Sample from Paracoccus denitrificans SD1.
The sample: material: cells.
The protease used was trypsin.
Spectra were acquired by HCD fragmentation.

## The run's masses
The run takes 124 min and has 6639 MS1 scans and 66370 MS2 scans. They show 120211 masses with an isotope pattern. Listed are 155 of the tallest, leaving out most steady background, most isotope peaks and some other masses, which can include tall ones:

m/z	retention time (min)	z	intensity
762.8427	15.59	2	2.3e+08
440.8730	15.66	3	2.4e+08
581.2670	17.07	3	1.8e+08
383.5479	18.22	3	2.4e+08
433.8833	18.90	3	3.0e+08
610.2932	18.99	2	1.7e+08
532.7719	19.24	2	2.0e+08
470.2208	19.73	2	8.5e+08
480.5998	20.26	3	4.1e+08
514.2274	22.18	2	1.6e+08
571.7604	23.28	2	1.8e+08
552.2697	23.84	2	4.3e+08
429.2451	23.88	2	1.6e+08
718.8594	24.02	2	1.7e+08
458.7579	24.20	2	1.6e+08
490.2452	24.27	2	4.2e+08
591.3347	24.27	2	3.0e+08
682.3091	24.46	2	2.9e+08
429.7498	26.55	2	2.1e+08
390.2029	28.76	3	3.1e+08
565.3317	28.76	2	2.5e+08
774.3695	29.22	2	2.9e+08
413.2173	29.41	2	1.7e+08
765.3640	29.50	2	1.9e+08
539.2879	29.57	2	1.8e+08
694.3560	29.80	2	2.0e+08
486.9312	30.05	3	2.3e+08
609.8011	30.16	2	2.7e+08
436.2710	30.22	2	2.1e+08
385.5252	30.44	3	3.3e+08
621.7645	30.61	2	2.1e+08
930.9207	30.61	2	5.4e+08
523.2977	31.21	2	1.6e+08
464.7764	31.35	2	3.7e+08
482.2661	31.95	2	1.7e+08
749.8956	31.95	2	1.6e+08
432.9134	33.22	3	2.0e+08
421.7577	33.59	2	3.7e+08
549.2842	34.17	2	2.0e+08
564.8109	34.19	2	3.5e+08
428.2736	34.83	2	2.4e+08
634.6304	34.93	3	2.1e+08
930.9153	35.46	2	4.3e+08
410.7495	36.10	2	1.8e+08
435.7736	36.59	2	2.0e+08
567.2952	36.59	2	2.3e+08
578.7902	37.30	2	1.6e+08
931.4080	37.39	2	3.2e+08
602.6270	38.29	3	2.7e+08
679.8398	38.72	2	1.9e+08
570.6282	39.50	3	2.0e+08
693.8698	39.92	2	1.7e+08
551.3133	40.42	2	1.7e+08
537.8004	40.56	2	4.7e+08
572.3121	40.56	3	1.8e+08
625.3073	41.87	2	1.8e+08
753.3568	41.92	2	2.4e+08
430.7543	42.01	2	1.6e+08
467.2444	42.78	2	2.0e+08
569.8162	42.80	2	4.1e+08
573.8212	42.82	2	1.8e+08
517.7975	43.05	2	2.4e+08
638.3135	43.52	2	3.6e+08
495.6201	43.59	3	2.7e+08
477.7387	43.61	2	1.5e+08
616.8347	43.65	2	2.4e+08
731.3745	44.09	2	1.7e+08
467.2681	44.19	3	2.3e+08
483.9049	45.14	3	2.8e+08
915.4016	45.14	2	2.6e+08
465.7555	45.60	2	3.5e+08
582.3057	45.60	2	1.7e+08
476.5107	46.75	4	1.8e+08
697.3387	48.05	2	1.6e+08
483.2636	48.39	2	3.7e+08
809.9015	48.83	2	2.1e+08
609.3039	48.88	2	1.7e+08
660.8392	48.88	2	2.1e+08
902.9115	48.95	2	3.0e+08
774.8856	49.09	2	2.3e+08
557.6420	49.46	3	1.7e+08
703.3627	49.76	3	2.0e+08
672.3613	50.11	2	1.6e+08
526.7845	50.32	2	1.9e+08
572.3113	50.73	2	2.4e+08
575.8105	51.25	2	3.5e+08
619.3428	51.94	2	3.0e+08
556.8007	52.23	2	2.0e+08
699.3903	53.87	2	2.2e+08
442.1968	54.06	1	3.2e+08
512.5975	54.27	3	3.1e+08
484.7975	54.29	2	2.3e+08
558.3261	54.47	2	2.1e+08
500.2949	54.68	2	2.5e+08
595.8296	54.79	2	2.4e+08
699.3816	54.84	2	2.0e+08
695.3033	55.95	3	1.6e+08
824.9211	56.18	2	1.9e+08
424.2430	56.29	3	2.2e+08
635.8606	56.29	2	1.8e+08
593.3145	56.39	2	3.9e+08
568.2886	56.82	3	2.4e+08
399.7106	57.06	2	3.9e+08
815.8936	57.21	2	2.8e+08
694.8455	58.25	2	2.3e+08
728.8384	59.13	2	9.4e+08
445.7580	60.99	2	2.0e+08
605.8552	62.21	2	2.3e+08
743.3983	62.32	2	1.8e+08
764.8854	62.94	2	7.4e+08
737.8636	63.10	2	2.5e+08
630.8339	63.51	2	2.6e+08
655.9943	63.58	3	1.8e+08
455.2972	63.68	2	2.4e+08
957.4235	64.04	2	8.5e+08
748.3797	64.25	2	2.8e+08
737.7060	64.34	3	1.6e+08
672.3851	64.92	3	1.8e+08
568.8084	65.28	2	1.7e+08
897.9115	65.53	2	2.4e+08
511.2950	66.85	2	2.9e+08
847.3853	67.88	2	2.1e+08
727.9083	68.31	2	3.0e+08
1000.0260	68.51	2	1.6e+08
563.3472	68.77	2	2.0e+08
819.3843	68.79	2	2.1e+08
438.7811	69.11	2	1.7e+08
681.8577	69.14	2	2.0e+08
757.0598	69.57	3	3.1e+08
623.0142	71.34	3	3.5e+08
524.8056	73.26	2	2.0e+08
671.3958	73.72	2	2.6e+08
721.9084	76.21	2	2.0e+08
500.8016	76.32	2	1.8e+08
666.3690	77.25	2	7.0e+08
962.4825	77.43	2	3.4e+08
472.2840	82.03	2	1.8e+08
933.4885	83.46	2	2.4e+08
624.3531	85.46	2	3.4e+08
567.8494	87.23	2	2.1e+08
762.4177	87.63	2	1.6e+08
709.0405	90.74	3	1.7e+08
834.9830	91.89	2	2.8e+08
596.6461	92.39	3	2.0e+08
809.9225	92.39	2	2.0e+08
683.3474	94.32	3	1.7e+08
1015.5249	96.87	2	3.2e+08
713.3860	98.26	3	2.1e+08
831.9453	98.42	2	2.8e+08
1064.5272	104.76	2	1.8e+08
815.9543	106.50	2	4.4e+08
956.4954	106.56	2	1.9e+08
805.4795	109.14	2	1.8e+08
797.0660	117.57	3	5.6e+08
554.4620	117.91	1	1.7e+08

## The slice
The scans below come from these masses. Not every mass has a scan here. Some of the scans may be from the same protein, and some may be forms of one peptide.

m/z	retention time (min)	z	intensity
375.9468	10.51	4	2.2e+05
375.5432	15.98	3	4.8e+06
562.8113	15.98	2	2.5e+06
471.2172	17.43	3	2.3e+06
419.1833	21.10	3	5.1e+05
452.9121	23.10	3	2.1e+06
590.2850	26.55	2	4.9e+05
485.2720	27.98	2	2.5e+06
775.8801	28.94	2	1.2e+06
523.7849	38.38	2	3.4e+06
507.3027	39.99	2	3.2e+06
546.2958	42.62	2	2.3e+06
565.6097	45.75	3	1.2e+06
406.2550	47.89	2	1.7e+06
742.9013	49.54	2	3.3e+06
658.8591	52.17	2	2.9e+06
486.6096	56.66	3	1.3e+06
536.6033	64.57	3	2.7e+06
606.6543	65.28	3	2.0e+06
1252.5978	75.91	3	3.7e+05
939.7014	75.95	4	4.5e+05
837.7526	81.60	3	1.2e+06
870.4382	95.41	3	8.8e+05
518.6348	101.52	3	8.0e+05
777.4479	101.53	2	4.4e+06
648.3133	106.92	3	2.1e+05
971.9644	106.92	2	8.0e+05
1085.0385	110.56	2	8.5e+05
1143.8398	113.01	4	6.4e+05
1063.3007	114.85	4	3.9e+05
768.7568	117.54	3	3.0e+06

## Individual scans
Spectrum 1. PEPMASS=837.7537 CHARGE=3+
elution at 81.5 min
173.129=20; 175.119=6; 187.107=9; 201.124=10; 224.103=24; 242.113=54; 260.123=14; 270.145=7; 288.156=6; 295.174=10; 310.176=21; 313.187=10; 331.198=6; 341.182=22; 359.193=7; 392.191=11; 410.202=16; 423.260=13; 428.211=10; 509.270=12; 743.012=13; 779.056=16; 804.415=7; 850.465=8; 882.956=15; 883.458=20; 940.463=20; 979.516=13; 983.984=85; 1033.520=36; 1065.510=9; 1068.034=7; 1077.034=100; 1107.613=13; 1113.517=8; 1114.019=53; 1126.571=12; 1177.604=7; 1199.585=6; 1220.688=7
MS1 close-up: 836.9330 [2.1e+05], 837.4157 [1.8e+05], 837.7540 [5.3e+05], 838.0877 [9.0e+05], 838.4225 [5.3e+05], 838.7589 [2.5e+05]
Potential peptides:
* ASTVSVSDSAEEQIKEAEQVLYK [high, 99%]
Source protein: Replicative DNA helicase (Pden_4469, A1BAI9)
Annotation: int(TV-CO) = 173.129 | int(VS) = 187.107 | int(TV) = 201.124 | b3-H2O = 242.113 | b3 = 260.123 | int(STV-H2O) = 270.145 | int(STV) = 288.156 | y2 = 310.176 | a4 = 331.198 | b4-H2O = 341.182 | b4 = 359.193 | y3 = 423.260 | b5-H2O = 428.211 | y7 = 850.465 | y15++ = 882.956 | y15++ isotope = 883.458 | y16++ = 940.463 | y8 = 979.516 | y17++ = 983.984 | y18++ = 1033.520 | y19-H2O++ = 1068.034 | y19++ = 1077.034 | y9 = 1107.613 | y20++ = 1126.571 | y10 = 1220.688

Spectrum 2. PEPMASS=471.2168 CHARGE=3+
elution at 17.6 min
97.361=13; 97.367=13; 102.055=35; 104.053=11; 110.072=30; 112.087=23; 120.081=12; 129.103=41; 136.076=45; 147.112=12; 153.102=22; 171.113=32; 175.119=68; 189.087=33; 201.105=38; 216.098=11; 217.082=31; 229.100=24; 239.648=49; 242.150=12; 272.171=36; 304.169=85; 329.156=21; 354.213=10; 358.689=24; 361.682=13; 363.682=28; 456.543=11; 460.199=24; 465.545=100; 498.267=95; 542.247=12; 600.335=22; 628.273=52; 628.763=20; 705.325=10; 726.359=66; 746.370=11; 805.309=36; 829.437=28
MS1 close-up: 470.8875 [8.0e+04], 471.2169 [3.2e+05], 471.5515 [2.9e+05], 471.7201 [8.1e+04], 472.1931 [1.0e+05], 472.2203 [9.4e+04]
Potential peptides:
* RGDMTEDEFRR [high, 99%]
Source protein: Replicative DNA helicase (Pden_4469, A1BAI9)
Annotation: E immonium = 102.055 | M immonium = 104.053 | R-NH3 immonium = 112.087 | F immonium = 120.081 | y1 = 175.119 | y3++ = 239.648 | y4++ = 304.169 | b3 = 329.156 | y5++ = 361.682 | b4 = 460.199 | parent-NH3+++ = 465.545 | y8++ = 542.247 | y10++ = 628.273 | y5-NH3 = 705.325 | b7 = 805.309

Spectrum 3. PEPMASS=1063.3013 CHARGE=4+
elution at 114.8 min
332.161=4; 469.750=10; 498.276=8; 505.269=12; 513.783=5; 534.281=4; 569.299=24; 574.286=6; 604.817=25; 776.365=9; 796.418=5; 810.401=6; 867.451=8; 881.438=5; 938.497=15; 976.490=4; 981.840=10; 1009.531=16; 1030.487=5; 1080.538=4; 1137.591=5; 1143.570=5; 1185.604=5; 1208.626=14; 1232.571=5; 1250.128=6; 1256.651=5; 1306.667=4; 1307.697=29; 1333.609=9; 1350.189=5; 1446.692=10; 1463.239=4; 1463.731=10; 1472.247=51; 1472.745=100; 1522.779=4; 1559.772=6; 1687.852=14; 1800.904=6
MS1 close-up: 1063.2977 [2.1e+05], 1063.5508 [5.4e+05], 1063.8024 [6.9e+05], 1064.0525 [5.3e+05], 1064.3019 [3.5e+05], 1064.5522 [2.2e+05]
Potential peptides:
* KPGEIAEAAAAQAVPFSIEAEQQLLGALLTNNEVYDHVSR [fairly high, 90%]
Source protein: Replicative DNA helicase (Pden_4469, A1BAI9)
Annotation: int(PFS) = 332.161 | b10++ = 469.750 | y4 = 498.276 | b11++ = 505.269 | b12++ = 569.299 | int(PFSIE) = 574.286 | b13++ = 604.817 | y6 = 776.365 | b8 = 796.418 | b9 = 867.451 | b10 = 938.497 | y26+++ = 981.840 | b11 = 1009.531 | b12 = 1137.591 | y21++ = 1185.604 | b13 = 1208.626 | y10 = 1232.571 | y22++ = 1250.128 | y23++ = 1306.667 | b14 = 1307.697 | y11 = 1333.609 | y24++ = 1350.189 | y12 = 1446.692 | y26-H2O++ = 1463.239 | y26-NH3++ = 1463.731 | y26++ = 1472.247 | y26++ isotope = 1472.745 | y13 = 1559.772 | y15 = 1687.852 | y16 = 1800.904

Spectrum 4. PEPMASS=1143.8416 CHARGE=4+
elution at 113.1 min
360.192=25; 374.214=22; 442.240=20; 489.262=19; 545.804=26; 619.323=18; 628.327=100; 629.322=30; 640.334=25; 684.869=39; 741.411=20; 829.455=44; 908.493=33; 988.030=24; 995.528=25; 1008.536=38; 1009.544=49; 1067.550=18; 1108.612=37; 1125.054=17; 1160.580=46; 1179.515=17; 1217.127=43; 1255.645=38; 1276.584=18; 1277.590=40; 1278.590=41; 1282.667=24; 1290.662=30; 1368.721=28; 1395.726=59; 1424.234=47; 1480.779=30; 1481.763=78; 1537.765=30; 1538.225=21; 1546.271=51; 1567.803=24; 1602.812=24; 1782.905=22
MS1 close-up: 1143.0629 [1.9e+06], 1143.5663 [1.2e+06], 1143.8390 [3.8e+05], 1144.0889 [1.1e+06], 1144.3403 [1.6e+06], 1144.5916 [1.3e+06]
Potential peptides: no reliable match

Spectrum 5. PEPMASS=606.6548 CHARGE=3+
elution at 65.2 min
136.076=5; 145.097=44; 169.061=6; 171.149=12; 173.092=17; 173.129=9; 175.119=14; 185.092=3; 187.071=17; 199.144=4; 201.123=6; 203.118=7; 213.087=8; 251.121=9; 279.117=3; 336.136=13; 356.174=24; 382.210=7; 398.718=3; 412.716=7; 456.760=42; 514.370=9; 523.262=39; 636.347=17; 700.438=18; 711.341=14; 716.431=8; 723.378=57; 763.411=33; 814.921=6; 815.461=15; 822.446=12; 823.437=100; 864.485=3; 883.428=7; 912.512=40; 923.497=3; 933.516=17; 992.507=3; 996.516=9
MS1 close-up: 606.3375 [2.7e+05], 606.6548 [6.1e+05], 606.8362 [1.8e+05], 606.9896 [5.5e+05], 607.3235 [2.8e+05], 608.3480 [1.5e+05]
Potential peptides:
* TAPNLRDDIVSLGQYR [fairly high, 90%]
Source protein: Homogentisate 1,2-dioxygenase (Pden_0913, A1B0I0)
Annotation: Y immonium = 136.076 | a2 = 145.097 | b2 = 173.092 | int(SL-CO) = 173.129 | y1 = 175.119 | int(SL) = 201.123 | y4 = 523.262 | y5 = 636.347 | int(PNLRDD) = 711.341 | y6 = 723.378 | y14-NH3++ = 814.921 | y7 = 822.446 | y14++ = 823.437 | b8 = 883.428 | b9 = 996.516

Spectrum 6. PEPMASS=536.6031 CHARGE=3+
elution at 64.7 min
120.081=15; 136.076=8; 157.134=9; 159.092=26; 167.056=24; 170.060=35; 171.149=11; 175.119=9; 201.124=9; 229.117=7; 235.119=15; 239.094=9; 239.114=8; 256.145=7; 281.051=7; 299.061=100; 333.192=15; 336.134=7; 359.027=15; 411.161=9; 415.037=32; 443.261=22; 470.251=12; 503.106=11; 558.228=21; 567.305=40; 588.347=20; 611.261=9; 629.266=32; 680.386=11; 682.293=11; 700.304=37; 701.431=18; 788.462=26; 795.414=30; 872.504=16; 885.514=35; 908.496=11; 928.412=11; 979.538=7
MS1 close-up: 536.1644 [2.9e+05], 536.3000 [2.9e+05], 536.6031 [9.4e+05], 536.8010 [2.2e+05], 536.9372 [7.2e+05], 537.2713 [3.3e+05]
Potential peptides:
* HTGDFAAIDLPHWK [high, 99%]
Source protein: Homogentisate 1,2-dioxygenase (Pden_0913, A1B0I0)
Annotation: F immonium = 120.081 | W immonium = 159.092 | int(ID-CO) = 201.124 | int(ID) = 229.117 | int(PH) = 235.119 | b2 = 239.114 | y2 = 333.192 | b4 = 411.161 | y3 = 470.251 | b5 = 558.228 | y4 = 567.305 | b6-H2O = 611.261 | b6 = 629.266 | y5 = 680.386 | b7-H2O = 682.293 | b7 = 700.304 | y6 = 795.414 | y7 = 908.496 | b9 = 928.412 | y8 = 979.538

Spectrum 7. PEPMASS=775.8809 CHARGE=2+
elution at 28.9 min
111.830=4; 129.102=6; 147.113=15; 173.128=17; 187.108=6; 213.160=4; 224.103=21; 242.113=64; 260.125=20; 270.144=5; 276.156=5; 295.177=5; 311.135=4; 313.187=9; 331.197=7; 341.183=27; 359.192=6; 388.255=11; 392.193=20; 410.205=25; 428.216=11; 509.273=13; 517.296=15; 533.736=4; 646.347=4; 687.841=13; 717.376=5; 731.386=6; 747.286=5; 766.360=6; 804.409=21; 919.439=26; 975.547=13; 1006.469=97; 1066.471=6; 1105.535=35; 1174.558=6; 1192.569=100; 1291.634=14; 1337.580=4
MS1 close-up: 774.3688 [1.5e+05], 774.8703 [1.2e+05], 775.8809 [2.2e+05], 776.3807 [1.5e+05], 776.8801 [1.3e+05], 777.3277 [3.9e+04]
Potential peptides:
* ASTVSVSDSAEEQIK [high, 99%]
Source protein: Replicative DNA helicase (Pden_4469, A1BAI9)
Annotation: y1-H2O = 129.102 | y1 = 147.113 | int(VS) = 187.108 | b3-H2O = 242.113 | b3 = 260.125 | a4 = 331.197 | b4-H2O = 341.183 | b4 = 359.192 | y3 = 388.255 | b5-H2O = 428.216 | y4 = 517.296 | y5 = 646.347 | y13-H2O++ = 687.841 | y6 = 717.376 | y7 = 804.409 | y8 = 919.439 | y9 = 1006.469 | y10 = 1105.535 | y11-H2O = 1174.558 | y11 = 1192.569 | y12 = 1291.634

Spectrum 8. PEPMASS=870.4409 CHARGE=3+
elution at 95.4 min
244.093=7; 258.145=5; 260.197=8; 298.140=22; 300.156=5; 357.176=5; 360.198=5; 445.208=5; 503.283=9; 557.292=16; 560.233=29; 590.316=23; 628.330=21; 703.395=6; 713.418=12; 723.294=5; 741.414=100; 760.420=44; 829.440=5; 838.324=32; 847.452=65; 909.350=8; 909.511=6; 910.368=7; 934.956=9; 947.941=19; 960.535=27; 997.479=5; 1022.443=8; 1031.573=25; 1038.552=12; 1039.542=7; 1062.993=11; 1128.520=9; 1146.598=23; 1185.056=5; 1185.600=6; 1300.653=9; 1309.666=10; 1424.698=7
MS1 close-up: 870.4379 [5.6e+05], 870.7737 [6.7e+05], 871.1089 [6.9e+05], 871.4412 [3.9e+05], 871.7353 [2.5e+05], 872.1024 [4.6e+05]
Potential peptides:
* KEEAVAIPAEFDYDALSGLSNELK [high, 99%]
Source protein: tRNA uridine 5-carboxymethylaminomethyl modification enzyme MnmG (mnmG, A1AXX7)
Annotation: int(NE) = 244.093 | b2 = 258.145 | y2 = 260.197 | int(PAE) = 298.140 | int(EAV) = 300.156 | int(NEL) = 357.176 | int(PAEF) = 445.208 | y4 = 503.283 | b5 = 557.292 | int(PAEFD) = 560.233 | y5 = 590.316 | b6 = 628.330 | y6 = 703.395 | a7 = 713.418 | int(PAEFDY) = 723.294 | b7 = 741.414 | y7 = 760.420 | y8-H2O = 829.440 | y8 = 847.452 | b9 = 909.511 | y17++ = 934.956 | y9 = 960.535 | y10 = 1031.573 | b10 = 1038.552 | y11 = 1146.598 | b12 = 1300.653 | y12 = 1309.666 | y13 = 1424.698

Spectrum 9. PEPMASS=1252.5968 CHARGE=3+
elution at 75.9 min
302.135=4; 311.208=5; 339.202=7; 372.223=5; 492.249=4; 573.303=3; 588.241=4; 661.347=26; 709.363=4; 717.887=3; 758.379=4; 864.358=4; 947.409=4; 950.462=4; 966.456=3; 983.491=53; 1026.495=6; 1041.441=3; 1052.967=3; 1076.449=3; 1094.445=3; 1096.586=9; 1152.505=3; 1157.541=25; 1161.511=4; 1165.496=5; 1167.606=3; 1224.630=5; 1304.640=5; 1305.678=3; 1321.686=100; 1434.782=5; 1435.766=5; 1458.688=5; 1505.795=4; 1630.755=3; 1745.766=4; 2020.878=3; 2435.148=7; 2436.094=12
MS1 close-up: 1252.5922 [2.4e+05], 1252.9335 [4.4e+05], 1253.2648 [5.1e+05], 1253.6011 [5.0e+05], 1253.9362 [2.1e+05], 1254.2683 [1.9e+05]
Potential peptides:
* AAVATGTHPGYMPGFGNDFETEALPGALPQGQNSPQK [fairly high, 90%]
Source protein: Homogentisate 1,2-dioxygenase (Pden_0913, A1B0I0)
Annotation: int(TEA) = 302.135 | int(LPQ) = 339.202 | y3 = 372.223 | y9++ = 492.249 | y5 = 573.303 | int(PGFGND) = 588.241 | y13++ = 661.347 | b8 = 709.363 | y14++ = 717.887 | y7 = 758.379 | y9-NH3 = 966.456 | y9 = 983.491 | b11 = 1026.495 | b21-NH3++ = 1052.967 | y10 = 1096.586 | b23-H2O++ = 1152.505 | b12 = 1157.541 | b23++ = 1161.511 | y11 = 1167.606 | y12 = 1224.630 | y13-NH3 = 1304.640 | y13 = 1321.686 | y14 = 1434.782 | b15 = 1458.688 | y15 = 1505.795 | b20 = 2020.878

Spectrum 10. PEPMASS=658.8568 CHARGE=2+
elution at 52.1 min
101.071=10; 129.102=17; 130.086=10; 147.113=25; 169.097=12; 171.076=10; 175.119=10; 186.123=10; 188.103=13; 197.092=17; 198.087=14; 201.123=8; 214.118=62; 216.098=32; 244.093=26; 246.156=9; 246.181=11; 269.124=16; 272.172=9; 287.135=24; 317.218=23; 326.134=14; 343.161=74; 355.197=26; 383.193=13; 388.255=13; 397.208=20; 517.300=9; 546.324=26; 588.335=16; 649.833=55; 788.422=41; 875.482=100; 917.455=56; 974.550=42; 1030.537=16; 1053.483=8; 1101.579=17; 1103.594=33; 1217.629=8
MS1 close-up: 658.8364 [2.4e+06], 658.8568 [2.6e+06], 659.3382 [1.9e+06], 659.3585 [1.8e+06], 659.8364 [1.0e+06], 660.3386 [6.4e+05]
Potential peptides:
* VNEVSEITQGLK [high, 99%]
Source protein: Replicative DNA helicase (Pden_4469, A1BAI9)
Annotation: Q immonium = 101.071 | y1-H2O = 129.102 | y1-NH3 = 130.086 | y1 = 147.113 | a2 = 186.123 | b2-NH3 = 197.092 | b2 = 214.118 | int(NE) = 244.093 | y3 = 317.218 | b3-NH3 = 326.134 | b3 = 343.161 | y5 = 546.324 | y8 = 875.482 | y9 = 974.550 | y10 = 1103.594 | y11 = 1217.629
Looks chimeric with: QSAIEEAAEAAVK/2 at m/z 658.83, with b2 = 216.098 | y2 = 246.181 | b3 = 287.135 | y4 = 388.255 | y5 = 517.300 | y6 = 588.335 | y9 = 917.455 | y10 = 1030.537 | y11 = 1101.579

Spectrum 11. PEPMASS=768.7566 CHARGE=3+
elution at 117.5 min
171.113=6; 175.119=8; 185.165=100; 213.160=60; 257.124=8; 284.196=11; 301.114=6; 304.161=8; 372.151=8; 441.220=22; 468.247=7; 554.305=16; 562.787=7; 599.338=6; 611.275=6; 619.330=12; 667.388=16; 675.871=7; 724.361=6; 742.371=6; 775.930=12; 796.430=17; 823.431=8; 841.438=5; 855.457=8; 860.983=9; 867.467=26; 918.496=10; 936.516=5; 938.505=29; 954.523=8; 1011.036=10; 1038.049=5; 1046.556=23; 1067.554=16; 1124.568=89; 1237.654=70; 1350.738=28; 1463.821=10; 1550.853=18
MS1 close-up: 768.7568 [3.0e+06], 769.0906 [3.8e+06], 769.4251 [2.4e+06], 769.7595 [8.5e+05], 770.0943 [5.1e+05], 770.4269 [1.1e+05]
Potential peptides:
* IVAGQDGLSLILGEAAELLHER [high, 99%]
Source protein: tRNA uridine 5-carboxymethylaminomethyl modification enzyme MnmG (mnmG, A1AXX7)
Annotation: int(VA) = 171.113 | y1 = 175.119 | a2 = 185.165 | b2 = 213.160 | int(AGQ) = 257.124 | b3 = 284.196 | int(GQD) = 301.114 | y2 = 304.161 | int(AGQD) = 372.151 | y3 = 441.220 | y4 = 554.305 | y10++ = 562.787 | y11++ = 619.330 | y5 = 667.388 | y12++ = 675.871 | y14++ = 775.930 | y6 = 796.430 | b9-H2O = 823.431 | b9 = 841.438 | y16++ = 860.983 | y7 = 867.467 | y17++ = 918.496 | b10-H2O = 936.516 | y8 = 938.505 | b10 = 954.523 | y19++ = 1011.036 | y20-NH3++ = 1038.049 | y20++ = 1046.556 | y9 = 1067.554 | y10 = 1124.568 | y11 = 1237.654 | y12 = 1350.738 | y13 = 1463.821 | y14 = 1550.853

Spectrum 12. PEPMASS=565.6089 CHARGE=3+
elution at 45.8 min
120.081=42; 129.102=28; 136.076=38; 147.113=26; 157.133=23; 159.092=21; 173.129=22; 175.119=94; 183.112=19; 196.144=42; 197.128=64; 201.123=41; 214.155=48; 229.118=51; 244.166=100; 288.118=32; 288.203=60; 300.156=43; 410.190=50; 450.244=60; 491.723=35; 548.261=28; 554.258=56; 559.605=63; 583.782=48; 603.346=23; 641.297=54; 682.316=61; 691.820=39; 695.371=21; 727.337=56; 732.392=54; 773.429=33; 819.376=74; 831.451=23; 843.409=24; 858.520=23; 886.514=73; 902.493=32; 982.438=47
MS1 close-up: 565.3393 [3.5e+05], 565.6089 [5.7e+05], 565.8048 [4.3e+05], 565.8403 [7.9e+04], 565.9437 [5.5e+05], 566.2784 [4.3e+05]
Potential peptides:
* QLATDALYHQYTDR [high, 99%]
Source protein: tRNA uridine 5-carboxymethylaminomethyl modification enzyme MnmG (mnmG, A1AXX7)
Annotation: Y immonium = 136.076 | y1 = 175.119 | a2 = 214.155 | int(ATD) = 288.118 | int(DAL) = 300.156 | y6++ = 410.190 | y7++ = 491.723 | y8++ = 548.261 | y4 = 554.258 | parent-H2O+++ = 559.605 | y9++ = 583.782 | y10++ = 641.297 | y5 = 682.316 | y11++ = 691.820 | b7-H2O = 695.371 | y12++ = 727.337 | y6 = 819.376 | y7 = 982.438

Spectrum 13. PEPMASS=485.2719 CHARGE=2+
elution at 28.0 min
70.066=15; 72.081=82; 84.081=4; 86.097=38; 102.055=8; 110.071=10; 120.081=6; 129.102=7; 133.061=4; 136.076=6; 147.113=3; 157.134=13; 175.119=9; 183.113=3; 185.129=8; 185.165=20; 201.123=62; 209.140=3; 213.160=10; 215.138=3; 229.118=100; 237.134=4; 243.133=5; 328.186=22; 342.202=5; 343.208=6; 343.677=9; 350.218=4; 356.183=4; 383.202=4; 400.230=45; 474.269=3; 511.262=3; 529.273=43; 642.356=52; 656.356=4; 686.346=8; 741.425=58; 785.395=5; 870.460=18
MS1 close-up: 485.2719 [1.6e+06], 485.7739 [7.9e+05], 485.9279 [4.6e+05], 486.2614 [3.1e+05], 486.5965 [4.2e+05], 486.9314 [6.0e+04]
Potential peptides:
* VEVLEGPAR [high, 99%]
Source protein: Homogentisate 1,2-dioxygenase (Pden_0913, A1B0I0)
Annotation: P immonium = 70.066 | V immonium = 72.081 | L/I immonium = 86.097 | E immonium = 102.055 | y1 = 175.119 | int(VL-CO) = 185.165 | a2 = 201.123 | int(VL) = 213.160 | int(LE-CO) = 215.138 | b2 = 229.118 | int(LE) = 243.133 | b3 = 328.186 | int(EVL) = 342.202 | y3 = 343.208 | y4-NH3 = 383.202 | y4 = 400.230 | y5-H2O = 511.262 | y5 = 529.273 | y6 = 642.356 | y7 = 741.425 | y8 = 870.460

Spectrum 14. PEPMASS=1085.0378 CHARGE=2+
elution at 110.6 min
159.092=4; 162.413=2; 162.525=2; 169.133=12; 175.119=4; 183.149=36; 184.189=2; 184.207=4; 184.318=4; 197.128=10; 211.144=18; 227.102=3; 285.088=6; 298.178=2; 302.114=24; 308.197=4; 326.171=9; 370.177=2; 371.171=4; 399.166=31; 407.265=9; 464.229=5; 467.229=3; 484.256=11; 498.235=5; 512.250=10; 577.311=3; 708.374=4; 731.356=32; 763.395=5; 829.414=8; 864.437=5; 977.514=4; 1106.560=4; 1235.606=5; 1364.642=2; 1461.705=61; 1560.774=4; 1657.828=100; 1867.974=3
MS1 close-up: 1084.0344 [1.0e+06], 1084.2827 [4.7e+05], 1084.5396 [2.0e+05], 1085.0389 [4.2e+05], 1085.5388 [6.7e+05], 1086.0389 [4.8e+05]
Potential peptides:
* WDPIPVPEEELTWITGMR [high, 99%]
Source protein: Homogentisate 1,2-dioxygenase (Pden_0913, A1B0I0)
Annotation: W immonium = 159.092 | int(PV-CO) = 169.133 | y1 = 175.119 | int(PI-CO) = 183.149 | int(PV) = 197.128 | int(PI) = 211.144 | int(PE) = 227.102 | b2 = 302.114 | int(PIP) = 308.197 | int(DPI) = 326.171 | a3 = 371.171 | b3 = 399.166 | int(PIPV) = 407.265 | y4 = 464.229 | a4 = 484.256 | b4 = 512.250 | y5 = 577.311 | b6 = 708.374 | y12++ = 731.356 | y6 = 763.395 | y14++ = 829.414 | y7 = 864.437 | y8 = 977.514 | y9 = 1106.560 | y10 = 1235.606 | y11 = 1364.642 | y12 = 1461.705 | y13 = 1560.774 | y14 = 1657.828 | y16 = 1867.974

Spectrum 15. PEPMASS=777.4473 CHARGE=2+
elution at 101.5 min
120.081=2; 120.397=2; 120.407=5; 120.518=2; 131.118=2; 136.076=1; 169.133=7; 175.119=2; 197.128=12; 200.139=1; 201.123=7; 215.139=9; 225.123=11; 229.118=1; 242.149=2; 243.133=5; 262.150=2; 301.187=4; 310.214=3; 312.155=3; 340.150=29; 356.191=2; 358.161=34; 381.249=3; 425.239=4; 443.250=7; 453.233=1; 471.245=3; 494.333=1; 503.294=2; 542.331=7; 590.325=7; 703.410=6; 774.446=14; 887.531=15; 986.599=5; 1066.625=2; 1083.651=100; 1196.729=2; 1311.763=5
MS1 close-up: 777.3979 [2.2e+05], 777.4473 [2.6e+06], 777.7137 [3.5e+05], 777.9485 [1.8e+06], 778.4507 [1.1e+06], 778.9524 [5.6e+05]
Potential peptides:
* ELDIPVIALSQLSR [high, 99%]
Source protein: Replicative DNA helicase (Pden_4469, A1BAI9)
Annotation: int(PV-CO) = 169.133 | y1 = 175.119 | int(PV) = 197.128 | int(LS) = 201.123 | a2 = 215.139 | b2-H2O = 225.123 | int(LD) = 229.118 | int(QL) = 242.149 | b2 = 243.133 | y2 = 262.150 | int(IPV) = 310.214 | b3-H2O = 340.150 | b3 = 358.161 | int(PVIA) = 381.249 | int(DIPV) = 425.239 | a4 = 443.250 | b4-H2O = 453.233 | b4 = 471.245 | int(PVIAL) = 494.333 | y4 = 503.294 | y10++ = 542.331 | y5 = 590.325 | y6 = 703.410 | y7 = 774.446 | y8 = 887.531 | y9 = 986.599 | y10-NH3 = 1066.625 | y10 = 1083.651 | y11 = 1196.729 | y12 = 1311.763

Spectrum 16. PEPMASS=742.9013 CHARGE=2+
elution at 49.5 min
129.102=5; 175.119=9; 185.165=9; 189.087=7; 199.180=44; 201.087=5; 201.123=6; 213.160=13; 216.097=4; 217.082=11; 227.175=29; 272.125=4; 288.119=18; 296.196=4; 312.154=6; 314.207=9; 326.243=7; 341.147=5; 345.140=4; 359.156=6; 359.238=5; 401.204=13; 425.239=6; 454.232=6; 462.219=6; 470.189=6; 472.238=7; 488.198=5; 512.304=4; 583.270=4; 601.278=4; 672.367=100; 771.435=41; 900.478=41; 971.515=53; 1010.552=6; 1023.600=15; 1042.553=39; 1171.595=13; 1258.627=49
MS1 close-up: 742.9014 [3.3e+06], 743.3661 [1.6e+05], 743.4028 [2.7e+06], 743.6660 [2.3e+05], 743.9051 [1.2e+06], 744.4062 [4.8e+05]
Potential peptides:
* ILSEAAEVPSEAIR [high, 99%]
Source protein: Replicative DNA helicase (Pden_4469, A1BAI9)
Annotation: y1 = 175.119 | int(SE-CO) = 189.087 | a2 = 199.180 | int(EA) = 201.087 | int(LS) = 201.123 | int(SE) = 217.082 | b2 = 227.175 | int(EAA) = 272.125 | int(SEA) = 288.119 | b3-H2O = 296.196 | b3 = 314.207 | int(SEAA) = 359.156 | y3 = 359.238 | int(LSEA) = 401.204 | b4-H2O = 425.239 | y6 = 672.367 | y7 = 771.435 | y8 = 900.478 | y9 = 971.515 | y10 = 1042.553 | y11 = 1171.595 | y12 = 1258.627

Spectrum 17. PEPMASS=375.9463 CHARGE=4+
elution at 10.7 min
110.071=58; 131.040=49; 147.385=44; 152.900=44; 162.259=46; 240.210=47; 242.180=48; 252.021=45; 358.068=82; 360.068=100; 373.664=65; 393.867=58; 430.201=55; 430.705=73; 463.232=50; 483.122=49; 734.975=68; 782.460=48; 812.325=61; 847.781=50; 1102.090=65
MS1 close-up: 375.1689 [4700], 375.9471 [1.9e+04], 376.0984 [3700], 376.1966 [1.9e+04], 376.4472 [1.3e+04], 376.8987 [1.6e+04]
Potential peptides: no peptide assigned

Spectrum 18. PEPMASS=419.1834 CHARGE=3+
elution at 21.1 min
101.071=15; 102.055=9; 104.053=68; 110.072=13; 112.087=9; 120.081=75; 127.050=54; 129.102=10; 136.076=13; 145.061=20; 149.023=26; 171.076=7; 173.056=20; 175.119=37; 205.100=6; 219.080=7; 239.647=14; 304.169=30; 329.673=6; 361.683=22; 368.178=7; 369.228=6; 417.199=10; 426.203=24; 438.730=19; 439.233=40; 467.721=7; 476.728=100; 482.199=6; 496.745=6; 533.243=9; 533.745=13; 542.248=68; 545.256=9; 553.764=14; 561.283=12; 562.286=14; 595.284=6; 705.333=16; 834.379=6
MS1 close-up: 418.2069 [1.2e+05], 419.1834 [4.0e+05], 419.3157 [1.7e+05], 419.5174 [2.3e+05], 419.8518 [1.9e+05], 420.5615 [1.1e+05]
Against scan 2, the neutral mass is about 156.10 Da lighter. Shared peaks include that scan's y1, y3++, y4++, y5++ and y8++. Moved by the same mass: scan 2's b3 to 173.056 (b2 here).
Potential peptides:
* GDMTEDEFRR [high, 99%]
Source protein: Replicative DNA helicase (Pden_4469, A1BAI9)
Annotation: E immonium = 102.055 | M immonium = 104.053 | R-NH3 immonium = 112.087 | F immonium = 120.081 | a2 = 145.061 | b2 = 173.056 | y1 = 175.119 | y3++ = 239.647 | y4++ = 304.169 | y5++ = 361.683 | y6-H2O++ = 417.199 | y6++ = 426.203 | y7-H2O++ = 467.721 | y7++ = 476.728 | y8-H2O++ = 533.243 | y8++ = 542.248 | y5-NH3 = 705.333 | y6-NH3 = 834.379

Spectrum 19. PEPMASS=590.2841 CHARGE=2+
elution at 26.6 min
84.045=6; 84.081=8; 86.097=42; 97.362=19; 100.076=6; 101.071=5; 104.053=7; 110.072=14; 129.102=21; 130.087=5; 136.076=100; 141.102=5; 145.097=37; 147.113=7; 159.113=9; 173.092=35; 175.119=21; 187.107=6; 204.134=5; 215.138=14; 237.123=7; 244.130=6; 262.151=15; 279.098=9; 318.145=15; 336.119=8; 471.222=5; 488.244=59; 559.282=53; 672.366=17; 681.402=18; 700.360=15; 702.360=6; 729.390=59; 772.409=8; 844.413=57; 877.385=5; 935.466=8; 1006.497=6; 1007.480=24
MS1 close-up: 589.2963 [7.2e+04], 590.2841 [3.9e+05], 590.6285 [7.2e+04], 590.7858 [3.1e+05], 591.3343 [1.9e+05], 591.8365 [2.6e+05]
Potential peptides:
* ATYDGLAPESR [high, 99%]
Source protein: TRAP dicarboxylate transporter-DctP subunit (Pden_3219, A1B706)
Annotation: E-H2O immonium = 84.045 | L/I immonium = 86.097 | Y immonium = 136.076 | a2 = 145.097 | b2 = 173.092 | y1 = 175.119 | y2 = 262.151 | int(YD) = 279.098 | b3-H2O = 318.145 | int(YDG) = 336.119 | y4-NH3 = 471.222 | y4 = 488.244 | y5 = 559.282 | y6 = 672.366 | y7 = 729.390 | y8 = 844.413 | y9 = 1007.480

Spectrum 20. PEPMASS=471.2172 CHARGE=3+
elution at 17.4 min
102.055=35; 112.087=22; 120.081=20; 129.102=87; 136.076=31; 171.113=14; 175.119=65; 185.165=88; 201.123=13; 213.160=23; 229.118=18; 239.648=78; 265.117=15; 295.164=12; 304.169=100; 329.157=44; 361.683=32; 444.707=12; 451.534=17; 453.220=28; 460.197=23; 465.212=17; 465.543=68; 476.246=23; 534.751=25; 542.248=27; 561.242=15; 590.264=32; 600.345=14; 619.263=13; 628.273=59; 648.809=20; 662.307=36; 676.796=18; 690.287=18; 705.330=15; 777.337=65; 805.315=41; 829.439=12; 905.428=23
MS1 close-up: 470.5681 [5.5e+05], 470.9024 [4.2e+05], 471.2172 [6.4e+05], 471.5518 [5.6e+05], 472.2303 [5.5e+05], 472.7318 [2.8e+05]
Same precursor as scan 2 and at about the same time. Shared peaks include scan 2's b4, b7, y1, y3++, y4++, y5++, y8++ and y10++.
Potential peptides:
* RGDMTEDEFRR [high, 99%]
Source protein: Replicative DNA helicase (Pden_4469, A1BAI9)
Annotation: E immonium = 102.055 | R-NH3 immonium = 112.087 | F immonium = 120.081 | y1 = 175.119 | y3++ = 239.648 | y4-H2O++ = 295.164 | y4++ = 304.169 | b3 = 329.157 | y5++ = 361.683 | b4 = 460.197 | parent-H2O+++ = 465.212 | parent-NH3+++ = 465.543 | y8++ = 542.248 | b5 = 561.242 | b10++ = 619.263 | y10++ = 628.273 | b6 = 690.287 | y5-NH3 = 705.330 | b7 = 805.315

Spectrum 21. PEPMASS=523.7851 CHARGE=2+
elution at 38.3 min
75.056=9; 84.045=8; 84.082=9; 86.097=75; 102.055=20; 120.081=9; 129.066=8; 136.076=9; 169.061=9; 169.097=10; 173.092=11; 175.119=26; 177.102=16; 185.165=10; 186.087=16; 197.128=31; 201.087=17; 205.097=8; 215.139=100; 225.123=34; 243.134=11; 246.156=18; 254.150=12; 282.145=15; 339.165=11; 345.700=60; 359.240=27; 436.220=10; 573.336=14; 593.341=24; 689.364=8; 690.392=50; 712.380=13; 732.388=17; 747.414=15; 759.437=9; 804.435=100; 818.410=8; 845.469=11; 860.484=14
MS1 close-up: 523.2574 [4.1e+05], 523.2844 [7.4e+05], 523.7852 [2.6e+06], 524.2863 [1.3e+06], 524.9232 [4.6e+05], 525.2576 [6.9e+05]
Potential peptides:
* ELGGPAYLAR [high, 99%]
Source protein: Replicative DNA helicase (Pden_4469, A1BAI9)
Annotation: E-H2O immonium = 84.045 | L/I immonium = 86.097 | a1 = 102.055 | Y immonium = 136.076 | int(PA) = 169.097 | y1 = 175.119 | a2 = 215.139 | b2-H2O = 225.123 | b2 = 243.134 | y2 = 246.156 | b3-H2O = 282.145 | b4-H2O = 339.165 | y6++ = 345.700 | y3 = 359.240 | b5-H2O = 436.220 | y5 = 593.341 | y6 = 690.392 | y7 = 747.414 | y8 = 804.435

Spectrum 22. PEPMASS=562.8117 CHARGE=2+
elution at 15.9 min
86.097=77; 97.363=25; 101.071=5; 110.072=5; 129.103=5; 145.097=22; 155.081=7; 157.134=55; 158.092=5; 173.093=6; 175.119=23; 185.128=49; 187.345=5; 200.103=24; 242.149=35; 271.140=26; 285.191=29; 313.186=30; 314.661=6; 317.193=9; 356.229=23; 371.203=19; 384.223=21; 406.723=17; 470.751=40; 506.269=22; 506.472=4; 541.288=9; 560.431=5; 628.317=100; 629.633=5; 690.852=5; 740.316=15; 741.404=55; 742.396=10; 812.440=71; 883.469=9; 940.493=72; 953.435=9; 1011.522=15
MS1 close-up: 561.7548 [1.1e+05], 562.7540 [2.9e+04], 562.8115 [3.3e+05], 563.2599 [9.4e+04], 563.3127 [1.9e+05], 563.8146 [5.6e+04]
Potential peptides:
* LAGAAISSHAAR [high, 99%]
Source protein: Replicative DNA helicase (Pden_4469, A1BAI9)
Annotation: L/I immonium = 86.097 | H immonium = 110.072 | a2 = 157.134 | y1-NH3 = 158.092 | y1 = 175.119 | b2 = 185.128 | int(AGA) = 200.103 | b3 = 242.149 | int(AGAA) = 271.140 | a4 = 285.191 | b4 = 313.186 | y6++ = 314.661 | y3 = 317.193 | a5 = 356.229 | y7++ = 371.203 | b5 = 384.223 | y8++ = 406.723 | y10++ = 470.751 | y11++ = 506.269 | y5 = 541.288 | y6 = 628.317 | y7 = 741.404 | y8 = 812.440 | y9 = 883.469 | y10 = 940.493 | y11 = 1011.522

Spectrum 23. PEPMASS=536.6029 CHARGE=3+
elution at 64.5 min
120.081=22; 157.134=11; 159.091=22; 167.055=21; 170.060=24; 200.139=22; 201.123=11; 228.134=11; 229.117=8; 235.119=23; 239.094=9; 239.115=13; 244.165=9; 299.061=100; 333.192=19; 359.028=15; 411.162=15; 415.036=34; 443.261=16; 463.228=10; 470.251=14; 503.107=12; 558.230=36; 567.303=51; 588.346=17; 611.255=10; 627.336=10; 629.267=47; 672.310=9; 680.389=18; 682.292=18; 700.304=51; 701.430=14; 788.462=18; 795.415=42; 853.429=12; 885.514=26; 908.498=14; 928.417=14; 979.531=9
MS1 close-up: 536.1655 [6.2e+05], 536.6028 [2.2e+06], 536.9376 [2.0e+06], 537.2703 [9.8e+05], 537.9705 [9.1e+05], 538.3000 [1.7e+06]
Same precursor as scan 6 and at about the same time. Shared peaks include that scan's b9, y2, y3, y4, y5, y6, y7 and y8.
Potential peptides:
* HTGDFAAIDLPHWK [high, 99%]
Source protein: Homogentisate 1,2-dioxygenase (Pden_0913, A1B0I0)
Annotation: F immonium = 120.081 | W immonium = 159.091 | int(ID-CO) = 201.123 | int(ID) = 229.117 | int(PH) = 235.119 | b2 = 239.115 | y2 = 333.192 | b4 = 411.162 | int(DLPH) = 463.228 | y3 = 470.251 | b5 = 558.230 | y4 = 567.303 | b6-H2O = 611.255 | b6 = 629.267 | a7 = 672.310 | y5 = 680.389 | b7-H2O = 682.292 | b7 = 700.304 | y6 = 795.415 | y7 = 908.498 | b9 = 928.417 | y8 = 979.531

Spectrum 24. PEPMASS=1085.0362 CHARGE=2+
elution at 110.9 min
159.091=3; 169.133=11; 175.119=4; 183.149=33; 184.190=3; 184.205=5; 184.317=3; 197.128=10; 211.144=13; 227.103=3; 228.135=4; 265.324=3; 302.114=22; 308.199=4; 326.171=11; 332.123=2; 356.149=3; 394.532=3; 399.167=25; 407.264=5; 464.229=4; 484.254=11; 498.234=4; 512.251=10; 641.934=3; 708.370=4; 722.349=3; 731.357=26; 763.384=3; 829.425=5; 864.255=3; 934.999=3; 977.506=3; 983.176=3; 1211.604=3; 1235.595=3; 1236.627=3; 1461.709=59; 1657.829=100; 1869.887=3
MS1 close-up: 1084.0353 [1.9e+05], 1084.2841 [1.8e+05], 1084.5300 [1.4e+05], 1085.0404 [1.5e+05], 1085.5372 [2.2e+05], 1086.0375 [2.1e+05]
Same precursor as scan 14 and at about the same time. Shared peaks include that scan's b4, b6, y1, y4, y12, y12++, y14 and y14++.
Potential peptides:
* WDPIPVPEEELTWITGMR [high, 99%]
Source protein: Homogentisate 1,2-dioxygenase (Pden_0913, A1B0I0)
Annotation: W immonium = 159.091 | int(PV-CO) = 169.133 | y1 = 175.119 | int(PI-CO) = 183.149 | int(PV) = 197.128 | int(PI) = 211.144 | int(PE) = 227.103 | b2 = 302.114 | int(PIP) = 308.199 | int(DPI) = 326.171 | b3 = 399.167 | int(PIPV) = 407.264 | y4 = 464.229 | a4 = 484.254 | b4 = 512.251 | b6 = 708.370 | y12-H2O++ = 722.349 | y12++ = 731.357 | y14++ = 829.425 | y12 = 1461.709 | y14 = 1657.829

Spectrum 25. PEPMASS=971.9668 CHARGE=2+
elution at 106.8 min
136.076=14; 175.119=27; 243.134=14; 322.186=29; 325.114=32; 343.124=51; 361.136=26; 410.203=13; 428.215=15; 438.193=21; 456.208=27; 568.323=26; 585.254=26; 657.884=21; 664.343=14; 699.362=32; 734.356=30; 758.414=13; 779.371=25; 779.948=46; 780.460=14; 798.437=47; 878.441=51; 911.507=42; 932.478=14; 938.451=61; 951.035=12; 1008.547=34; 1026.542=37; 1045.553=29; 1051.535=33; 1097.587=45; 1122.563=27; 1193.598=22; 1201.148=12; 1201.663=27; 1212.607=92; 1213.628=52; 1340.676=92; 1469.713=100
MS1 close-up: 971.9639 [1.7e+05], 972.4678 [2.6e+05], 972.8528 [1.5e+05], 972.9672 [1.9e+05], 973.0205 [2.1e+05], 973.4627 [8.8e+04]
Potential peptides:
* ESGSIEQDADIVMFVFR [high, 99%]
Source protein: Replicative DNA helicase (Pden_4469, A1BAI9)
Annotation: y1 = 175.119 | int(IE) = 243.134 | y2 = 322.186 | b4-H2O = 343.124 | b4 = 361.136 | b5-H2O = 456.208 | y4 = 568.323 | b6-H2O = 585.254 | y5 = 699.362 | y6 = 798.437 | y7 = 911.507 | y8-H2O = 1008.547 | y8 = 1026.542 | y9 = 1097.587 | y10 = 1212.607 | y11 = 1340.676 | y12 = 1469.713

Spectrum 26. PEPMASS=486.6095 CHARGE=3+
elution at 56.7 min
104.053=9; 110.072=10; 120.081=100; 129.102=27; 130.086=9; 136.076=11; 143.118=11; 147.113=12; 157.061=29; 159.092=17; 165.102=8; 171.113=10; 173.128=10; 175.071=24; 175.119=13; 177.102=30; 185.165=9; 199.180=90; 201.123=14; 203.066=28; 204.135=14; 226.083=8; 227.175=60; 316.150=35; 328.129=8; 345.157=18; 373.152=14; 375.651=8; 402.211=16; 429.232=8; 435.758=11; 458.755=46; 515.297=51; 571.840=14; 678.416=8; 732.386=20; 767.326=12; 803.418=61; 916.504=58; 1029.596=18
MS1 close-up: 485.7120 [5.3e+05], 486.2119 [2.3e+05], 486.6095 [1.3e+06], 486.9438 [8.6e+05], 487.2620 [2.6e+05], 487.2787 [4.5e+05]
Potential peptides:
* SDLIILAGRPSMGK [medium, 70%]
* SDLLILAGRPSMGK [very low, 30%]
The I/L forms fit the peaks equally well.
Source protein: Replicative DNA helicase (Pden_4469, A1BAI9)
Annotation, taking the likeliest candidate: M immonium = 104.053 | y1-H2O = 129.102 | y1-NH3 = 130.086 | y1 = 147.113 | a2 = 175.071 | int(LI-CO) = 199.180 | b2 = 203.066 | y2 = 204.135 | int(LI) = 227.175 | b3 = 316.150 | int(PSMG) = 373.152 | y8++ = 402.211 | b4 = 429.232 | y9++ = 458.755 | y10++ = 515.297 | y11++ = 571.840 | y7 = 732.386 | y8 = 803.418 | y9 = 916.504 | y10 = 1029.596

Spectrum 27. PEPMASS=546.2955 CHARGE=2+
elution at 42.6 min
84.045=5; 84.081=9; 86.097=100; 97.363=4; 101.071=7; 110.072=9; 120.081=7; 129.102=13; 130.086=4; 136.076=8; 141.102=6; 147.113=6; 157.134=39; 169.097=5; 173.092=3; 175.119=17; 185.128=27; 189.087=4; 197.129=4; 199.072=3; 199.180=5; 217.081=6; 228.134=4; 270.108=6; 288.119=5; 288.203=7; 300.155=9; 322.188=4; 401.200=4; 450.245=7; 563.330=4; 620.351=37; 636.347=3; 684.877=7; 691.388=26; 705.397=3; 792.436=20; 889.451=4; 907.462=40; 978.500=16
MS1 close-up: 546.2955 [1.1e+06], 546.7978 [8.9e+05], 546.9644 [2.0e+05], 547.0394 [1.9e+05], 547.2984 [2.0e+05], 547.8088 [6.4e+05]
Potential peptides:
* LADTAGIQFR [high, 99%]
Source protein: tRNA uridine 5-carboxymethylaminomethyl modification enzyme MnmG (mnmG, A1AXX7)
Annotation: Q-NH3 immonium = 84.045 | L/I immonium = 86.097 | Q immonium = 101.071 | F immonium = 120.081 | a2 = 157.134 | int(TA) = 173.092 | y1 = 175.119 | b2 = 185.128 | int(DT-CO) = 189.087 | int(DT-H2O) = 199.072 | int(DT) = 217.081 | int(ADT-H2O) = 270.108 | int(ADT) = 288.119 | b3 = 300.155 | y2 = 322.188 | b4 = 401.200 | y3 = 450.245 | y4 = 563.330 | y5 = 620.351 | y6 = 691.388 | y7 = 792.436 | y8-H2O = 889.451 | y8 = 907.462 | y9 = 978.500

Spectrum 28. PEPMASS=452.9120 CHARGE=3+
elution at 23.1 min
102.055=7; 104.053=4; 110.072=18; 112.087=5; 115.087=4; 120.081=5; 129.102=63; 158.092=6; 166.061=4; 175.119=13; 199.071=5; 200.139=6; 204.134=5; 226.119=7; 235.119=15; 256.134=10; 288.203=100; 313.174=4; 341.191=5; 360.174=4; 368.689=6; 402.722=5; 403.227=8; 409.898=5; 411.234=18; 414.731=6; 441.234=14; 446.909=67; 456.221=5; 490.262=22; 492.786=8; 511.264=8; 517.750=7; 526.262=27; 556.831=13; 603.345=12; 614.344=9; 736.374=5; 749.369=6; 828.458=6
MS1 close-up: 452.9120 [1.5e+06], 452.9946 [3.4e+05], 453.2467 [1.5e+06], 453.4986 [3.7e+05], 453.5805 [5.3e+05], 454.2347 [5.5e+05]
Potential peptides:
* EDKRPQLSDLR [high, 99%]
Source protein: Replicative DNA helicase (Pden_4469, A1BAI9)
Annotation: a1 = 102.055 | R-NH3 immonium = 112.087 | y1-NH3 = 158.092 | y1 = 175.119 | int(PQ) = 226.119 | b4-H2O++ = 256.134 | y2 = 288.203 | b6-H2O++ = 368.689 | y3 = 403.227 | y10+++ = 409.898 | y7++ = 414.731 | parent-H2O+++ = 446.909 | y4 = 490.262 | y8++ = 492.786 | b4-H2O = 511.264 | b9-H2O++ = 526.262 | y9++ = 556.831 | y5 = 603.345 | y10++ = 614.344 | b6-H2O = 736.374 | y7 = 828.458

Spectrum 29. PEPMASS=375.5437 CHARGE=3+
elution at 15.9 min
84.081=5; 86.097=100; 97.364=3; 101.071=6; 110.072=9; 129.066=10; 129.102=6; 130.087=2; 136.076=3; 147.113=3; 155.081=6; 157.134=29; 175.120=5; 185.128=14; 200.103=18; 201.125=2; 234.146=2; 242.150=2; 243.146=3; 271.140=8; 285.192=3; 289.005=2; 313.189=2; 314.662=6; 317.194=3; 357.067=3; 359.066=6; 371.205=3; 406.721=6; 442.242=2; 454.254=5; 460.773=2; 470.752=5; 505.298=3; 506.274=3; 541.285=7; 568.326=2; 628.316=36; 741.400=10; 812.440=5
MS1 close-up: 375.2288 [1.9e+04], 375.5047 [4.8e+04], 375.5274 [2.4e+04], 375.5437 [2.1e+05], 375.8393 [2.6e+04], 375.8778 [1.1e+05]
The same neutral mass as scan 22, at another charge and at about the same time. The peaks in common include that scan's y6, y6++, y7, y7++, y8, y8++, y10++ and y11++.
Potential peptides:
* LAGAAISSHAAR [high, 99%]
Source protein: Replicative DNA helicase (Pden_4469, A1BAI9)
Annotation: L/I immonium = 86.097 | int(AG-CO) = 101.071 | H immonium = 110.072 | int(AG) = 129.066 | a2 = 157.134 | y1 = 175.120 | b2 = 185.128 | int(AGA) = 200.103 | int(IS) = 201.125 | b3 = 242.150 | int(AGAA) = 271.140 | a4 = 285.192 | b4 = 313.189 | y6++ = 314.662 | y3 = 317.194 | y7++ = 371.205 | y8++ = 406.721 | y9++ = 442.242 | y4 = 454.254 | y10++ = 470.752 | y11++ = 506.274 | y5 = 541.285 | y6 = 628.316 | y7 = 741.400 | y8 = 812.440

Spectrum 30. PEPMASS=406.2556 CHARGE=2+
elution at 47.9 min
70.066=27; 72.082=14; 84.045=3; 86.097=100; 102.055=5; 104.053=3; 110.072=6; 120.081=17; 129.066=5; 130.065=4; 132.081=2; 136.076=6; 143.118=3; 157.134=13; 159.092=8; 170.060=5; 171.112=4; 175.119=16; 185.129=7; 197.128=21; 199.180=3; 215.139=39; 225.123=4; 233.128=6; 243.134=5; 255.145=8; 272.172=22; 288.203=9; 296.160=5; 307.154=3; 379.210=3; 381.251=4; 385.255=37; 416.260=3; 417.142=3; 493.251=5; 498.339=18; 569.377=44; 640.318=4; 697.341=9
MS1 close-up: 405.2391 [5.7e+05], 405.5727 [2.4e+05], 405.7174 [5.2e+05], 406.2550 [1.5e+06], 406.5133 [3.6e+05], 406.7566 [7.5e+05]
Potential peptides:
* EIAILPR [fairly high, 85%]
* EIAIIPR [very low, 15%]
The I/L forms fit the peaks equally well.
Source protein: Homogentisate 1,2-dioxygenase (Pden_0913, A1B0I0)
Annotation, taking the likeliest candidate: P immonium = 70.066 | E-H2O immonium = 84.045 | L/I immonium = 86.097 | a1 = 102.055 | int(IA-CO) = 157.134 | y1 = 175.119 | int(IA) = 185.129 | a2 = 215.139 | b2-H2O = 225.123 | b2 = 243.134 | y2-NH3 = 255.145 | y2 = 272.172 | b3-H2O = 296.160 | y3 = 385.255 | y4 = 498.339 | y5 = 569.377

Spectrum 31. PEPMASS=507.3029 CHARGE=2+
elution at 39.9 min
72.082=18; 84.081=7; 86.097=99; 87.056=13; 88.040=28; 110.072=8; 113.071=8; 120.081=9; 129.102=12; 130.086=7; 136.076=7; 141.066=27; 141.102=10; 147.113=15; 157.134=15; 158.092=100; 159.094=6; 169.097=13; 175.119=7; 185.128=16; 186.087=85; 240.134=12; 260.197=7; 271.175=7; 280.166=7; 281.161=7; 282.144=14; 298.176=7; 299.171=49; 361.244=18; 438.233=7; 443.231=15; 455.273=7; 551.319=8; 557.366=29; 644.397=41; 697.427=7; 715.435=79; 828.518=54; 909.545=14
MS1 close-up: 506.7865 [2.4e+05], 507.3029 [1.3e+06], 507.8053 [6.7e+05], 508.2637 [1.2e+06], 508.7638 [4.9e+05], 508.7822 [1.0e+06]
Potential peptides:
* NALASPVTIK [medium, 70%]
* NALASPVTLK [very low, 30%]
The I/L forms fit the peaks equally well.
Source protein: Replicative DNA helicase (Pden_4469, A1BAI9)
Annotation, taking the likeliest candidate: V immonium = 72.082 | K-NH3 immonium = 84.081 | L/I immonium = 86.097 | a1 = 87.056 | y1-H2O = 129.102 | y1-NH3 = 130.086 | y1 = 147.113 | int(AL-CO) = 157.134 | a2 = 158.092 | a2 isotope = 159.094 | int(AL) = 185.128 | b2 = 186.087 | y2 = 260.197 | a3 = 271.175 | int(PVT-H2O) = 280.166 | b3-H2O = 281.161 | b3-NH3 = 282.144 | int(PVT) = 298.176 | b3 = 299.171 | y3 = 361.244 | y5 = 557.366 | y6 = 644.397 | y7-H2O = 697.427 | y7 = 715.435 | y8 = 828.518

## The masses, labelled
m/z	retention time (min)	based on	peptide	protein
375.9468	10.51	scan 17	unlabelled	-
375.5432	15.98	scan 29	LAGAAISSHAAR	Replicative DNA helicase (A1BAI9)
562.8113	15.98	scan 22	LAGAAISSHAAR	Replicative DNA helicase (A1BAI9)
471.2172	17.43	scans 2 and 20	RGDMTEDEFRR	Replicative DNA helicase (A1BAI9)
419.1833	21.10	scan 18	GDMTEDEFRR	Replicative DNA helicase (A1BAI9)
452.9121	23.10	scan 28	EDKRPQLSDLR	Replicative DNA helicase (A1BAI9)
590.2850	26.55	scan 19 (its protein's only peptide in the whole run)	ATYDGLAPESR	TRAP dicarboxylate transporter-DctP subunit (A1B706) (rests on one peptide)
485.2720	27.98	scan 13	VEVLEGPAR	Homogentisate 1,2-dioxygenase (A1B0I0)
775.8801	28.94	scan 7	ASTVSVSDSAEEQIK	Replicative DNA helicase (A1BAI9)
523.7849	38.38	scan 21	ELGGPAYLAR	Replicative DNA helicase (A1BAI9)
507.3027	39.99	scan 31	NALASPVTIK (I or L uncertain)	Replicative DNA helicase (A1BAI9)
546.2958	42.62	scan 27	LADTAGIQFR	mnmG
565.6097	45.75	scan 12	QLATDALYHQYTDR	mnmG
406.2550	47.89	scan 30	EIAILPR	Homogentisate 1,2-dioxygenase (A1B0I0)
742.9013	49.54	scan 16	ILSEAAEVPSEAIR	Replicative DNA helicase (A1BAI9)
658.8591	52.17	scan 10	VNEVSEITQGLK	Replicative DNA helicase (A1BAI9)
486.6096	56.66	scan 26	SDLIILAGRPSMGK (I or L uncertain)	Replicative DNA helicase (A1BAI9)
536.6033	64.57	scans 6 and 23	HTGDFAAIDLPHWK	Homogentisate 1,2-dioxygenase (A1B0I0)
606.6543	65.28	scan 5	TAPNLRDDIVSLGQYR	Homogentisate 1,2-dioxygenase (A1B0I0)
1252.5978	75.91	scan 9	AAVATGTHPGYMPGFGNDFETEALPGALPQGQNSPQK	Homogentisate 1,2-dioxygenase (A1B0I0)
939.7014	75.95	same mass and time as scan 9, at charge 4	AAVATGTHPGYMPGFGNDFETEALPGALPQGQNSPQK	Homogentisate 1,2-dioxygenase (A1B0I0)
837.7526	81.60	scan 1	ASTVSVSDSAEEQIKEAEQVLYK	Replicative DNA helicase (A1BAI9)
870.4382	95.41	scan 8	KEEAVAIPAEFDYDALSGLSNELK	mnmG
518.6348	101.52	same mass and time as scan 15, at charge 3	ELDIPVIALSQLSR	Replicative DNA helicase (A1BAI9)
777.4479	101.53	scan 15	ELDIPVIALSQLSR	Replicative DNA helicase (A1BAI9)
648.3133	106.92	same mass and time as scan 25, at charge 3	ESGSIEQDADIVMFVFR	Replicative DNA helicase (A1BAI9)
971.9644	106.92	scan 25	ESGSIEQDADIVMFVFR	Replicative DNA helicase (A1BAI9)
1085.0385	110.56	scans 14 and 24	WDPIPVPEEELTWITGMR	Homogentisate 1,2-dioxygenase (A1B0I0)
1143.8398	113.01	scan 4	unlabelled	-
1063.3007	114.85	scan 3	KPGEIAEAAAAQAVPFSIEAEQQLLGALLTNNEVYDHVSR	Replicative DNA helicase (A1BAI9)
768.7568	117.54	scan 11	IVAGQDGLSLILGEAAELLHER	mnmG

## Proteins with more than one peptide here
- Scans 1, 2, 3, 7, 10, 15, 16, 18, 20, 21, 22, 25, 26, 28, 29 and 31: 14 peptides of Replicative DNA helicase (Pden_4469, A1BAI9). These scans cover residues 11-50, 76-85, 96-117, 143-165, 220-233, 282-306, 366-377, 382-395 and 401-428 of its 499 residues.
- Scans 5, 6, 9, 13, 14, 23, 24 and 30: 6 peptides of Homogentisate 1,2-dioxygenase (Pden_0913, A1B0I0). These scans cover residues 13-49, 85-132, 193-199 and 205-213 of its 453 residues.
- Scans 8, 11, 12 and 27: 4 peptides of tRNA uridine 5-carboxymethylaminomethyl modification enzyme MnmG (mnmG, A1AXX7). These scans cover residues 70-79, 108-129, 533-546 and 556-579 of its 619 residues.